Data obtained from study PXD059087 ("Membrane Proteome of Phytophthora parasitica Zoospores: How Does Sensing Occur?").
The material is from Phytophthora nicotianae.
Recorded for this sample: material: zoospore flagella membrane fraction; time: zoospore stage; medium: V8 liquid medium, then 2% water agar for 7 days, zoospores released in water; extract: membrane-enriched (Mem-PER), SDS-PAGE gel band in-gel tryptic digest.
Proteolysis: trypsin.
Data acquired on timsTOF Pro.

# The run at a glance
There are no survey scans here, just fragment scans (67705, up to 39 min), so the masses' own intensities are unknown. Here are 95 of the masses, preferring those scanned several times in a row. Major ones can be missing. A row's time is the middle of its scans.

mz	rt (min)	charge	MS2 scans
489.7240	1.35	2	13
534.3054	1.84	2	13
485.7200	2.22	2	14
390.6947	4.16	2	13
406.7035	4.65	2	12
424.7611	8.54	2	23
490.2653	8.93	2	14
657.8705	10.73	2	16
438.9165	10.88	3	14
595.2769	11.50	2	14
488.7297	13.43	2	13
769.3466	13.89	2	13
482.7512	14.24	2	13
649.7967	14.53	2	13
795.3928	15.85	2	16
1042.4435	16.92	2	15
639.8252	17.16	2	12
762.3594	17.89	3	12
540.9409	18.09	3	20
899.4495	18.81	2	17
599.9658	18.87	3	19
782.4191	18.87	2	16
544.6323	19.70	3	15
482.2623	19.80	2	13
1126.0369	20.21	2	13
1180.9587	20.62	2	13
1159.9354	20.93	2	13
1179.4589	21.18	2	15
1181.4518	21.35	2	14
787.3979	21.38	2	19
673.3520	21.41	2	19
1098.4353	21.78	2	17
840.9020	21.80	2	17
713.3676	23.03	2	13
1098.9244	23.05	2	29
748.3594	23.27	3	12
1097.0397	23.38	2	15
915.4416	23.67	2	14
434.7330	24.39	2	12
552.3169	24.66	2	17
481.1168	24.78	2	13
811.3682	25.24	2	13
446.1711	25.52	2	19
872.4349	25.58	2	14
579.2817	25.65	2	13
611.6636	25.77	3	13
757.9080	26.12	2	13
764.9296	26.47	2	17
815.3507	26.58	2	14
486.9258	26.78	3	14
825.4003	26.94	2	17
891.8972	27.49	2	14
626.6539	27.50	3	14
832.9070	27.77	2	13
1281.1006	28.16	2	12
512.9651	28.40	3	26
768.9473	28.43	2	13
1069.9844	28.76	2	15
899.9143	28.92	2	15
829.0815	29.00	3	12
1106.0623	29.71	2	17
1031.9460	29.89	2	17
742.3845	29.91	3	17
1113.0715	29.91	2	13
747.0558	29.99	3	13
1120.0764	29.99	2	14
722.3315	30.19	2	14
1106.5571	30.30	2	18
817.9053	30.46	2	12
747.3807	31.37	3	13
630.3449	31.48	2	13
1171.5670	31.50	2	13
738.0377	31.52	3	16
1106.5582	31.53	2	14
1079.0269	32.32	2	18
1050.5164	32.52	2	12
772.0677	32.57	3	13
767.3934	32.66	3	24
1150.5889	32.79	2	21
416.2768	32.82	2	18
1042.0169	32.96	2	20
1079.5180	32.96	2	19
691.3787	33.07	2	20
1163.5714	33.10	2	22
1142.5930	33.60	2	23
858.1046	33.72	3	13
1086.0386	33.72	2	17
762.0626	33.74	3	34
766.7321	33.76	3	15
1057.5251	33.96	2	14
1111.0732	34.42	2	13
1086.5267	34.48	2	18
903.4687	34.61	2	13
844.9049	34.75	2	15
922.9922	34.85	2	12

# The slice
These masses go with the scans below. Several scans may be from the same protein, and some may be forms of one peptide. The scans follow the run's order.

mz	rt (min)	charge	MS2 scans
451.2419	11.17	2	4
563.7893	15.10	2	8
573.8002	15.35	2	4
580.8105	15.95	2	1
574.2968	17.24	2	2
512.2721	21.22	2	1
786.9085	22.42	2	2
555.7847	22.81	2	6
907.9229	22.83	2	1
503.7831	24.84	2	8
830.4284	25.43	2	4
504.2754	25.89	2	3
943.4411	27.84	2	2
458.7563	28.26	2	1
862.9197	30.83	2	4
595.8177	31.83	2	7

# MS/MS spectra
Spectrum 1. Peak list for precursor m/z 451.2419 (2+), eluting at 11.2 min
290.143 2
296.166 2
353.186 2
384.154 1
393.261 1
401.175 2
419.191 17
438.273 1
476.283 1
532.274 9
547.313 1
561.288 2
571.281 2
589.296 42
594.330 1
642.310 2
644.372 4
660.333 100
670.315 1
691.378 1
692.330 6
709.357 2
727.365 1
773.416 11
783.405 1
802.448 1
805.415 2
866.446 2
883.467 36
Peptide call: QIAGIEDR
Probability: 0.99
What each peak is: 290.143 (y2), 419.191 (y3), 532.274 (y4), 589.296 (y5), 660.333 (y6), 773.416 (y7), 727.365 (b7), 401.175 (y3-H2O), 571.281 (y5-H2O), 353.186 (b4-NH3), 594.330 (b6-H2O), 709.357 (b7-H2O)

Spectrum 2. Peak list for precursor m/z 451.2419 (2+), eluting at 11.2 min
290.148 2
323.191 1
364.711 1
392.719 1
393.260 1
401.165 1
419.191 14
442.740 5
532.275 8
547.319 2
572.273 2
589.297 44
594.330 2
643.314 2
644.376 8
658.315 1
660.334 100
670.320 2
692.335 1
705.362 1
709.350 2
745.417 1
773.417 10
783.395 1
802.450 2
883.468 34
The same precursor as scan 1 and at about the same time. Shared peaks include that scan's y2, y3, y4, y5, y6 and y7.
Peptide call: QIAGIEDR
Probability: 0.99
What each peak is: 290.148 (y2), 419.191 (y3), 532.275 (y4), 589.297 (y5), 660.334 (y6), 773.417 (y7), 572.273 (y5-NH3), 643.314 (y6-NH3), 594.330 (b6-H2O), 709.350 (b7-H2O)

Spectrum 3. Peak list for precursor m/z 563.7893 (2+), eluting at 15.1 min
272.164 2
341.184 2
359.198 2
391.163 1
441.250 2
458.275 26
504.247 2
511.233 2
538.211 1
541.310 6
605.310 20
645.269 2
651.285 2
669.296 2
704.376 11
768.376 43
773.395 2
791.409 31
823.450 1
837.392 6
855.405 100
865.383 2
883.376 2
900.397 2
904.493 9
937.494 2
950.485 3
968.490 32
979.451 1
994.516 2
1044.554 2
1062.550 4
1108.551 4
Peptide call: SAISYM[+15.9949]PSVR
Probability: 0.90
What each peak is: 458.275 (y4), 605.310 (y5), 768.376 (y6), 855.405 (y7), 968.490 (y8), 272.164 (b3), 359.198 (b4), 669.296 (b6), 441.250 (y4-NH3), 541.310 (y5-CH4SO), 704.376 (y6-CH4SO), 791.409 (y7-CH4SO), 837.392 (y7-H2O), 904.493 (y8-CH4SO), 950.485 (y8-H2O), 341.184 (b4-H2O), 504.247 (b5-H2O), 651.285 (b6-H2O)

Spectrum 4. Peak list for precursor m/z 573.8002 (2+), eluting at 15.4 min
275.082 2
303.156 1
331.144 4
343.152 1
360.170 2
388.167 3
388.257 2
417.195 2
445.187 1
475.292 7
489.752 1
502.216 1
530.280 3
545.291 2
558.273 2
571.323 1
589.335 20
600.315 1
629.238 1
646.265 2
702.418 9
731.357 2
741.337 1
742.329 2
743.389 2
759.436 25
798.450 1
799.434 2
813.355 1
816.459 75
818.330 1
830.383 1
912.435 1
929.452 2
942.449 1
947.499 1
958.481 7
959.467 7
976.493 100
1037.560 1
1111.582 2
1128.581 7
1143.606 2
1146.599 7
Peptide call: GLC[+57.0215]GGINSGIAK
Probability: 0.99
What each peak is: 388.257 (y4), 475.292 (y5), 589.335 (y6), 702.418 (y7), 759.436 (y8), 816.459 (y9), 976.493 (y10), 545.291 (y11^2+), 331.144 (b3), 388.167 (b4), 445.187 (b5), 558.273 (b6), 929.452 (b10), 571.323 (y6-H2O), 798.450 (y9-H2O), 799.434 (y9-NH3), 958.481 (y10-H2O), 959.467 (y10-NH3), 741.337 (b8-H2O), 742.329 (b8-NH3), 912.435 (b10-NH3), 360.170 (a4), 417.195 (a5), 530.280 (a6), 1146.599 (precursor), 275.082 (int(C[+57.0215]GG))

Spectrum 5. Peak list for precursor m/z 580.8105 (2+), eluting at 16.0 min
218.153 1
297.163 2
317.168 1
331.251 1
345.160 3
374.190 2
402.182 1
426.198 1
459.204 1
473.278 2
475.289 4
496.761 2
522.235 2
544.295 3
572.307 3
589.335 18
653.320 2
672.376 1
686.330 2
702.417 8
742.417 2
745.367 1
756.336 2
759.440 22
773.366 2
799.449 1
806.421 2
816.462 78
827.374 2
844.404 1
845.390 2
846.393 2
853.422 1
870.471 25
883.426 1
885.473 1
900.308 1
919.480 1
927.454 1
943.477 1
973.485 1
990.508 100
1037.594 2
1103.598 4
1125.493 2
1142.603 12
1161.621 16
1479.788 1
Against scan 4, this peptide measures about 14.02 Da heavier. The peaks in common include scan 4's y5, y6, y7, y8 and y9. Moved by the same mass: that scan's b3 to 345.160, b4 to 402.182, b5 to 459.204, b10 to 943.477, y10 to 990.508.
Peptide call: GLC[+71.0371]GGINSGIAK
Probability: 0.75
What each peak is: 218.153 (y2), 475.289 (y5), 589.335 (y6), 702.417 (y7), 759.440 (y8), 816.462 (y9), 990.508 (y10), 1103.598 (y11), 345.160 (b3), 402.182 (b4), 459.204 (b5), 686.330 (b7), 773.366 (b8), 943.477 (b10), 572.307 (y6-NH3), 742.417 (y8-NH3), 973.485 (y10-NH3), 756.336 (b8-NH3), 317.168 (a3), 374.190 (a4), 745.367 (a8)

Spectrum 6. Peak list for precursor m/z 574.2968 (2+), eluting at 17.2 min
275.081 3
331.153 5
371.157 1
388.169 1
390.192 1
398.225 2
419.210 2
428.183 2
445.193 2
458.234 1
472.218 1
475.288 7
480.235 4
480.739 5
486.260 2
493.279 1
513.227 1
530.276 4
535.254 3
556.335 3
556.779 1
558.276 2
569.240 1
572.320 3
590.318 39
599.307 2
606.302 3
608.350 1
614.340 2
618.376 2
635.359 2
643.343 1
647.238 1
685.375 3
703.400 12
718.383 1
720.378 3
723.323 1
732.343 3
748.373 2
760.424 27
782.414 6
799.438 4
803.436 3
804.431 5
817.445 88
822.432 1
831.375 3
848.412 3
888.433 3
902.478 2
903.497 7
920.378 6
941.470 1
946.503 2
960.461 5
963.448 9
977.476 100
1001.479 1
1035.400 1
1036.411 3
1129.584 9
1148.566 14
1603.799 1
Against scan 4, this peptide measures about 0.99 Da heavier. Recurring here: scan 4's b4, b5, b6 and y5. Shifted by that mass: scan 4's y6 to 590.318, y7 to 703.400, y8 to 760.424, y9 to 817.445, y10 to 977.476.
Peptide call: GLC[+57.0215]GGIN[+0.9840]SGIAK
Probability: 0.99
What each peak is: 475.288 (y5), 590.318 (y6), 703.400 (y7), 760.424 (y8), 817.445 (y9), 977.476 (y10), 388.169 (b4), 445.193 (b5), 558.276 (b6), 1001.479 (b11), 799.438 (y9-H2O), 960.461 (y10-NH3), 480.235 (y10-H2O^2+), 530.276 (a6), 275.081 (int(C[+57.0215]GG))

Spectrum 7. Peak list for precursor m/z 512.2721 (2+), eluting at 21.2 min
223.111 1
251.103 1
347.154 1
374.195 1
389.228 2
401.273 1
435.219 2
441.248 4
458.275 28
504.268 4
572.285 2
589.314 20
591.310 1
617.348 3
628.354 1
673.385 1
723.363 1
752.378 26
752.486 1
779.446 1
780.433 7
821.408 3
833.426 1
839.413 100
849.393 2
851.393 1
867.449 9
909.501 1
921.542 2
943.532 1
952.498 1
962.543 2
Peptide call: AISYMPSVR
Probability: 0.99
What each peak is: 458.275 (y4), 589.314 (y5), 752.378 (y6), 839.413 (y7), 952.498 (y8), 441.248 (y4-NH3), 572.285 (y5-NH3), 821.408 (y7-H2O), 223.111 (int(SY-CO)), 251.103 (int(SY))

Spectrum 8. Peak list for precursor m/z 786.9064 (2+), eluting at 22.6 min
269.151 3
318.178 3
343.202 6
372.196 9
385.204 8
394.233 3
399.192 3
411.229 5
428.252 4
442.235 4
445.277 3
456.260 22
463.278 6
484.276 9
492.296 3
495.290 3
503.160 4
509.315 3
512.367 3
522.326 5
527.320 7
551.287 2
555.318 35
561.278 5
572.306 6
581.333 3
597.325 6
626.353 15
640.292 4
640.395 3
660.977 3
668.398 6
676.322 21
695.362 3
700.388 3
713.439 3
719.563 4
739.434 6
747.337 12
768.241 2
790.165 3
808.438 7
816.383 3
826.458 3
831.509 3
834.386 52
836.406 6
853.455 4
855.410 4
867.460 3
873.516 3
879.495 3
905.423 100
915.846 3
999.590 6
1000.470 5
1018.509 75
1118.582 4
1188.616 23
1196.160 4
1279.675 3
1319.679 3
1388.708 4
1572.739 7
Peptide call: AIAEAVIASAPSESEK
Probability: 0.90
What each peak is: 676.322 (y6), 834.386 (y8), 905.423 (y9), 1018.509 (y10), 1188.616 (y12), 1388.708 (y14), 385.204 (b4), 555.318 (b6), 668.398 (b7), 739.434 (b8), 826.458 (b9), 816.383 (y8-H2O), 879.495 (b10-H2O), 1279.675 (b14-H2O), 527.320 (a6)

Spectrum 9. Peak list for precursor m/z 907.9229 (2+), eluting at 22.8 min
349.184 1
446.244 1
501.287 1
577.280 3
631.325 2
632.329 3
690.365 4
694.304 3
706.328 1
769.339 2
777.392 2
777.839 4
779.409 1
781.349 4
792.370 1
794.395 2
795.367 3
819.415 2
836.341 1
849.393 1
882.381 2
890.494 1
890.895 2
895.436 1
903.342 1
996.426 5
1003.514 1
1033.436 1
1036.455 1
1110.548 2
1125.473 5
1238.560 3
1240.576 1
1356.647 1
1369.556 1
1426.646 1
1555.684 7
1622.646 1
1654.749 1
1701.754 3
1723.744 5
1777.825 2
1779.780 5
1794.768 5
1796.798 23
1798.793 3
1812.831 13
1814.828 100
Peptide call: IFQGMIENSTSEESSR
Probability: 0.99
What each peak is: 349.184 (y3), 694.304 (y6), 882.381 (y8), 996.426 (y9), 1125.473 (y10), 1238.560 (y11), 777.839 (y14^2+), 1701.754 (y15), 446.244 (b4), 577.280 (b5), 690.365 (b6), 819.415 (b7), 769.339 (y14-NH3^2+), 1814.828 (precursor)

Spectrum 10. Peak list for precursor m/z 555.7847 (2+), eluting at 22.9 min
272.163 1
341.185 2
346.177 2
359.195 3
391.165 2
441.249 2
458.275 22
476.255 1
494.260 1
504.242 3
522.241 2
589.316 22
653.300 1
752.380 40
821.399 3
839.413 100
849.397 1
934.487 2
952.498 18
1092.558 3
Relative to scan 3, this peptide measures about 16.01 Da lighter. Recurring here: that scan's b3, b4 and y4. Shifted by that mass: scan 3's b6 to 653.300, y6 to 752.380, y7 to 839.413, y8 to 952.498.
Peptide call: SAISYMPSVR
Probability: 0.99
What each peak is: 458.275 (y4), 589.316 (y5), 752.380 (y6), 839.413 (y7), 952.498 (y8), 272.163 (b3), 359.195 (b4), 653.300 (b6), 441.249 (y4-NH3), 821.399 (y7-H2O), 934.487 (y8-H2O), 341.185 (b4-H2O)

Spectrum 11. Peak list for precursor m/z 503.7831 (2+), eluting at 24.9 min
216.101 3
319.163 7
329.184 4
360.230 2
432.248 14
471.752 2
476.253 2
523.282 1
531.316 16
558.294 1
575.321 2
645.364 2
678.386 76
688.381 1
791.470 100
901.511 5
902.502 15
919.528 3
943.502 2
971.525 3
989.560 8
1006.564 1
Peptide call: SQIFVIGDK
Probability: 0.99
What each peak is: 319.163 (y3), 432.248 (y4), 531.316 (y5), 678.386 (y6), 791.470 (y7), 919.528 (y8), 216.101 (b2), 329.184 (b3), 476.253 (b4), 575.321 (b5), 901.511 (y8-H2O), 902.502 (y8-NH3), 558.294 (b5-NH3), 1006.564 (precursor), 360.230 (int(IFV))

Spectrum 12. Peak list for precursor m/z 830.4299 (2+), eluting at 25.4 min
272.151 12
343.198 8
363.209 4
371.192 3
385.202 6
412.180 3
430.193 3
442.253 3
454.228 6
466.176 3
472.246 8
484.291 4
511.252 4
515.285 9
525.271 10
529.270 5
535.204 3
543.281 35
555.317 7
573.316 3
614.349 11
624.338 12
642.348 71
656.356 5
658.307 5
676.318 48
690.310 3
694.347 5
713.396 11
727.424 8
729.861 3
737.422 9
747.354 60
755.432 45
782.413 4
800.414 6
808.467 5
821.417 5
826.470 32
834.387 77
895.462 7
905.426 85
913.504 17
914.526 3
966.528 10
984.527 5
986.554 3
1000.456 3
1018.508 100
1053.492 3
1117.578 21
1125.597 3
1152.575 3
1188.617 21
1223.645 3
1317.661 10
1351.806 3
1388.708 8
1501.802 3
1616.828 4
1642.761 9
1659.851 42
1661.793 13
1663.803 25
Relative to scan 8, this peptide measures about 87.05 Da heavier. Shared peaks include scan 8's y6, y8, y9, y10, y12 and y14. Moved by the same mass: scan 8's b4 to 472.246 (b5 here), b7 to 755.432 (b8 here), b8 to 826.470 (b9 here), b9 to 913.504 (b10 here).
Peptide call: SAIAEAVIASAPSESEK
Probability: 0.99
What each peak is: 676.318 (y6), 747.354 (y7), 834.387 (y8), 905.426 (y9), 1018.508 (y10), 1117.578 (y11), 1188.617 (y12), 1317.661 (y13), 1388.708 (y14), 343.198 (b4), 472.246 (b5), 543.281 (b6), 642.348 (b7), 755.432 (b8), 826.470 (b9), 913.504 (b10), 658.307 (y6-H2O), 454.228 (b5-H2O), 525.271 (b6-H2O), 624.338 (b7-H2O), 737.422 (b8-H2O), 808.467 (b9-H2O), 966.528 (b11-H2O), 515.285 (a6), 614.349 (a7), 821.417 (precursor-H2O^2+), 1659.851 (precursor), 371.192 (int(AEAV))

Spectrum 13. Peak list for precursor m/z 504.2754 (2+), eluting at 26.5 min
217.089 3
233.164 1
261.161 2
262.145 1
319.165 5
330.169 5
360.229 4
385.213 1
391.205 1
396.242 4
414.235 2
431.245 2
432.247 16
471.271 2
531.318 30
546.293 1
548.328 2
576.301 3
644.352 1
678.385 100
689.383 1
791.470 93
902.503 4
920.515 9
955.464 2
Compared with scan 11, the neutral mass is about 0.98 Da heavier. Shared peaks include that scan's y3, y4, y5, y6 and y7. Shifted by that mass: that scan's b3 to 330.169, b5 to 576.301, y8 to 920.515.
Peptide call: SQ[+0.9840]IFVIGDK
Probability: 0.99
What each peak is: 262.145 (y2), 319.165 (y3), 432.247 (y4), 531.318 (y5), 678.385 (y6), 791.470 (y7), 396.242 (y7^2+), 920.515 (y8), 330.169 (b3), 576.301 (b5), 689.383 (b6), 414.235 (y4-H2O), 902.503 (y8-H2O), 261.161 (int(IF)), 360.229 (int(IFV)), 385.213 (int(VIGD))

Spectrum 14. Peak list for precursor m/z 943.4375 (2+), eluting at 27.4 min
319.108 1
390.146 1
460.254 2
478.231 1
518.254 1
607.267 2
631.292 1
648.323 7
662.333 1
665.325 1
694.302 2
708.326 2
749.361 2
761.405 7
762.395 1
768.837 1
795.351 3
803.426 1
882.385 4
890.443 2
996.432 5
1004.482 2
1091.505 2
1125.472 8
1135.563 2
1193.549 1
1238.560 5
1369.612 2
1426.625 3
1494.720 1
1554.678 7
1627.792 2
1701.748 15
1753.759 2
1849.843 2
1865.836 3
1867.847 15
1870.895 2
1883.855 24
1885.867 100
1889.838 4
Against scan 9, this peptide measures about 71.03 Da heavier. Shared peaks include that scan's y6, y8, y9, y10, y11 and y15. Shifted by that mass: scan 9's b5 to 648.323 (b6 here), b6 to 761.405 (b7 here), b7 to 890.443 (b8 here).
Peptide call: AIFQGMIENSTSEESSR
Probability: 0.99
What each peak is: 478.231 (y4), 607.267 (y5), 694.302 (y6), 795.351 (y7), 882.385 (y8), 996.432 (y9), 1125.472 (y10), 1238.560 (y11), 1369.612 (y12), 1426.625 (y13), 1554.678 (y14), 1701.748 (y15), 460.254 (b4), 648.323 (b6), 761.405 (b7), 890.443 (b8), 1004.482 (b9), 1091.505 (b10), 768.837 (y14-H2O^2+), 631.292 (b6-NH3), 1885.867 (precursor)

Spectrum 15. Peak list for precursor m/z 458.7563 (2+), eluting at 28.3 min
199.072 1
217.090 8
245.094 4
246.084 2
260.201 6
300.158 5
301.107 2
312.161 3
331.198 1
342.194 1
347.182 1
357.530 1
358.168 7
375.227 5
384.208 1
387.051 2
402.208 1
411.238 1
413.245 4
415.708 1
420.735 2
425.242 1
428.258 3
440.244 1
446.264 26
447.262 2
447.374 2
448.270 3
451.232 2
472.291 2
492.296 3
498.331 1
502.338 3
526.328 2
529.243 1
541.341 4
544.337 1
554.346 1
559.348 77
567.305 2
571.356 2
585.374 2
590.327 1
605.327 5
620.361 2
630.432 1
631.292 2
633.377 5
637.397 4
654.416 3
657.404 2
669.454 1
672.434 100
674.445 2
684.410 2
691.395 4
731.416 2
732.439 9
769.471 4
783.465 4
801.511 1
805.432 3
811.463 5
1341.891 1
Peptide call: DELLADLK
Probability: 0.99
What each peak is: 260.201 (y2), 375.227 (y3), 446.264 (y4), 559.348 (y5), 672.434 (y6), 358.168 (b3), 428.258 (y4-H2O), 541.341 (y5-H2O), 654.416 (y6-H2O), 783.465 (y7-H2O), 300.158 (int(LAD)), 413.245 (int(LLAD))

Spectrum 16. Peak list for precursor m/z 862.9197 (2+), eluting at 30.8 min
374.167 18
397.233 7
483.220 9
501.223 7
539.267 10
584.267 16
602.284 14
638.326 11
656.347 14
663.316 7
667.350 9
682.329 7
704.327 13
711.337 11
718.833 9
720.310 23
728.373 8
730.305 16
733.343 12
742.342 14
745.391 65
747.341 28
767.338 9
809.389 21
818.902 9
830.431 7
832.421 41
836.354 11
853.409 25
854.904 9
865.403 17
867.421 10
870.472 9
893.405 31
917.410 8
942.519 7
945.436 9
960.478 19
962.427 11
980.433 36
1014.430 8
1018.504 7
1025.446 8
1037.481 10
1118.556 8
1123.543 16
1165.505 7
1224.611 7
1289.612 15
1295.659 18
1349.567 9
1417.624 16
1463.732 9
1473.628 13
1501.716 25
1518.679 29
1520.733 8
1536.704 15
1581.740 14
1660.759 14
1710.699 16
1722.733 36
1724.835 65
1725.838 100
Peptide call: GNVTETYQSPPNFTVA
Probability: 0.90
What each peak is: 745.391 (y7), 832.421 (y8), 960.478 (y9), 1123.543 (y10), 1224.611 (y11), 501.223 (b5), 602.284 (b6), 893.405 (b8), 980.433 (b9), 1536.704 (b14), 728.373 (y7-NH3), 483.220 (b5-H2O), 584.267 (b6-H2O), 747.341 (b7-H2O), 962.427 (b9-H2O), 1417.624 (b13-H2O), 1518.679 (b14-H2O), 865.403 (a8)

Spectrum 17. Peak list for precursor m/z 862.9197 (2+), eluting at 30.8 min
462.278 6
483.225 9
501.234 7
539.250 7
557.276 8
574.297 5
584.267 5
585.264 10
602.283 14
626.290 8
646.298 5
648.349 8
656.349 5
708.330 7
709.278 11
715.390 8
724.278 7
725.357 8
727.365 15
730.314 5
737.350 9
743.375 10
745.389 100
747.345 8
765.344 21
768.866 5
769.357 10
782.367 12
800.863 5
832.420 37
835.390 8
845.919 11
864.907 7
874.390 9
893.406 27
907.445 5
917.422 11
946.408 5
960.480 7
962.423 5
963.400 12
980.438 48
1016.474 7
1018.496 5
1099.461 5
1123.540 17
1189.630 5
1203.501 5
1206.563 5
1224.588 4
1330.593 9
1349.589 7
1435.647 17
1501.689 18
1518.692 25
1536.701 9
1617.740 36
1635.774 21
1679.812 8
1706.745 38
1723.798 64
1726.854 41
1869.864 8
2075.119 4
Same precursor as scan 16 and at about the same time. Shared peaks include that scan's b8, b9, b14, y7, y8, y9, y10 and y11.
Peptide call: GNVTETYQSPPNFTVA
Probability: 0.99
What each peak is: 745.389 (y7), 832.420 (y8), 960.480 (y9), 1123.540 (y10), 1224.588 (y11), 501.234 (b5), 602.283 (b6), 765.344 (b7), 893.406 (b8), 980.438 (b9), 1435.647 (b13), 1536.701 (b14), 1635.774 (b15), 727.365 (y7-H2O), 1206.563 (y11-H2O), 483.225 (b5-H2O), 584.267 (b6-H2O), 747.345 (b7-H2O), 962.423 (b9-H2O), 963.400 (b9-NH3), 1518.692 (b14-H2O), 1617.740 (b15-H2O), 737.350 (a7), 557.276 (int(PPNFT))

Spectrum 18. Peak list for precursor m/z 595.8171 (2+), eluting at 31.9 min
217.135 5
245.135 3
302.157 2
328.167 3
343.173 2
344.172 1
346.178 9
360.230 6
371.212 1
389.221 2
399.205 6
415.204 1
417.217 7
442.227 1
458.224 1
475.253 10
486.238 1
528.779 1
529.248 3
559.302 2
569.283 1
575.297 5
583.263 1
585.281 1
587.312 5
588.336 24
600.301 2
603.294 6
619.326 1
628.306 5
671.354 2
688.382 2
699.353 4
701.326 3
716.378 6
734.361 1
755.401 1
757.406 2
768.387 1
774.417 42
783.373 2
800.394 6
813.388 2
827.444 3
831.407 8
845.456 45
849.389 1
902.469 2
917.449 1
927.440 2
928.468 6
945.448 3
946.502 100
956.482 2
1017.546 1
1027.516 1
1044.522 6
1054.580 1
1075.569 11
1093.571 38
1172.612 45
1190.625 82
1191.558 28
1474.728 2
Peptide call: PFTAWLDNVK
Probability: 0.99
What each peak is: 360.230 (y3), 475.253 (y4), 588.336 (y5), 774.417 (y6), 845.456 (y7), 946.502 (y8), 1093.571 (y9), 346.178 (b3), 417.217 (b4), 603.294 (b5), 716.378 (b6), 831.407 (b7), 945.448 (b8), 1044.522 (b9), 458.224 (y4-NH3), 827.444 (y7-H2O), 1075.569 (y9-H2O), 328.167 (b3-H2O), 399.205 (b4-H2O), 585.281 (b5-H2O), 813.388 (b7-H2O), 927.440 (b8-H2O), 217.135 (a2), 389.221 (a4), 575.297 (a5), 688.382 (a6), 917.449 (a8), 1190.625 (precursor), 371.212 (int(AWL)), 486.238 (int(AWLD))

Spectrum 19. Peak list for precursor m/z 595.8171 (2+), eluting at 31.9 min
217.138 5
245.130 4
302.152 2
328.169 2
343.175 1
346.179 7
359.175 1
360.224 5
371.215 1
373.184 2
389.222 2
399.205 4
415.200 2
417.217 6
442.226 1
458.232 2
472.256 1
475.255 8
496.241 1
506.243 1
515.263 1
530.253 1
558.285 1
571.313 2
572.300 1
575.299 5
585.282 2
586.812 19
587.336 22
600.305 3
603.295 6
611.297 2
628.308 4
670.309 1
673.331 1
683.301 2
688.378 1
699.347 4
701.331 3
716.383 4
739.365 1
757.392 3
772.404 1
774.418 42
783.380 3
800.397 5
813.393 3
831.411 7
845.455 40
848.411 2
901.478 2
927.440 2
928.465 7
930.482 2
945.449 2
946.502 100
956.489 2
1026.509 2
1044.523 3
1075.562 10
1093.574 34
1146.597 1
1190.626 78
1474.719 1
The same precursor as scan 18 and at about the same time. Recurring here: that scan's b8, b9, y3, y4, y6, y7, y8 and y9.
Peptide call: PFTAWLDNVK
Probability: 0.99
What each peak is: 360.224 (y3), 475.255 (y4), 774.418 (y6), 845.455 (y7), 946.502 (y8), 1093.574 (y9), 245.130 (b2), 346.179 (b3), 417.217 (b4), 603.295 (b5), 716.383 (b6), 831.411 (b7), 945.449 (b8), 1044.523 (b9), 458.232 (y4-NH3), 571.313 (y5-NH3), 757.392 (y6-NH3), 1075.562 (y9-H2O), 328.169 (b3-H2O), 399.205 (b4-H2O), 585.282 (b5-H2O), 813.393 (b7-H2O), 927.440 (b8-H2O), 1026.509 (b9-H2O), 217.138 (a2), 389.222 (a4), 575.299 (a5), 586.812 (precursor-H2O^2+), 1190.626 (precursor), 359.175 (int(TAW)), 415.200 (int(WLD)), 472.256 (int(TAWL)), 506.243 (int(FTAW))

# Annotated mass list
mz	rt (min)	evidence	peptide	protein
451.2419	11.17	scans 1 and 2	QIAGIEDR	F-ATPase gamma subunit (W2GQV4)
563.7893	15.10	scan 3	SAISYM[+15.9949]PSVR	F-ATPase gamma subunit (W2GQV4)
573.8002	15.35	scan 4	GLC[+57.0215]GGINSGIAK	F-ATPase gamma subunit (W2GQV4)
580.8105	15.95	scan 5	GLC[+71.0371]GGINSGIAK (uncertain)	F-ATPase gamma subunit (W2GQV4), if the peptide is right
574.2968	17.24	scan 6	GLC[+57.0215]GGIN[+0.9840]SGIAK	F-ATPase gamma subunit (W2GQV4)
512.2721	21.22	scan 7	AISYMPSVR	F-ATPase gamma subunit (W2GQV4)
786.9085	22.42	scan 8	AIAEAVIASAPSESEK	F-ATPase gamma subunit (W2GQV4)
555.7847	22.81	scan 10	SAISYMPSVR	F-ATPase gamma subunit (W2GQV4)
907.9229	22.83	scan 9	IFQGMIENSTSEESSR	F-ATPase gamma subunit (W2GQV4)
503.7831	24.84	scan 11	SQIFVIGDK	F-ATPase gamma subunit (W2GQV4)
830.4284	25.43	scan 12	SAIAEAVIASAPSESEK	F-ATPase gamma subunit (W2GQV4)
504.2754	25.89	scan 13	SQ[+0.9840]IFVIGDK	F-ATPase gamma subunit (W2GQV4)
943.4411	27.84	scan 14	AIFQGMIENSTSEESSR	F-ATPase gamma subunit (W2GQV4)
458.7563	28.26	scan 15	DELLADLK	F-ATPase gamma subunit (W2GQV4)
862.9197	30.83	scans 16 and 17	GNVTETYQSPPNFTVA	F-ATPase gamma subunit (W2GQV4)
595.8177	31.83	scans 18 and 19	PFTAWLDNVK	F-ATPase gamma subunit (W2GQV4)

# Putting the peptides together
- Scans 1, 2, 3, 4, 6, 7, 8, 9, 10, 11, 12, 13, 14, 15, 16, 17, 18 and 19: 12 peptides of F-ATPase gamma subunit (L914_10223, W2GQV4). These scans cover residues 67-76, 108-119, 124-140, 155-187, 197-206, 228-235 and 242-258 of its 304 residues. Scan 5 may belong here too.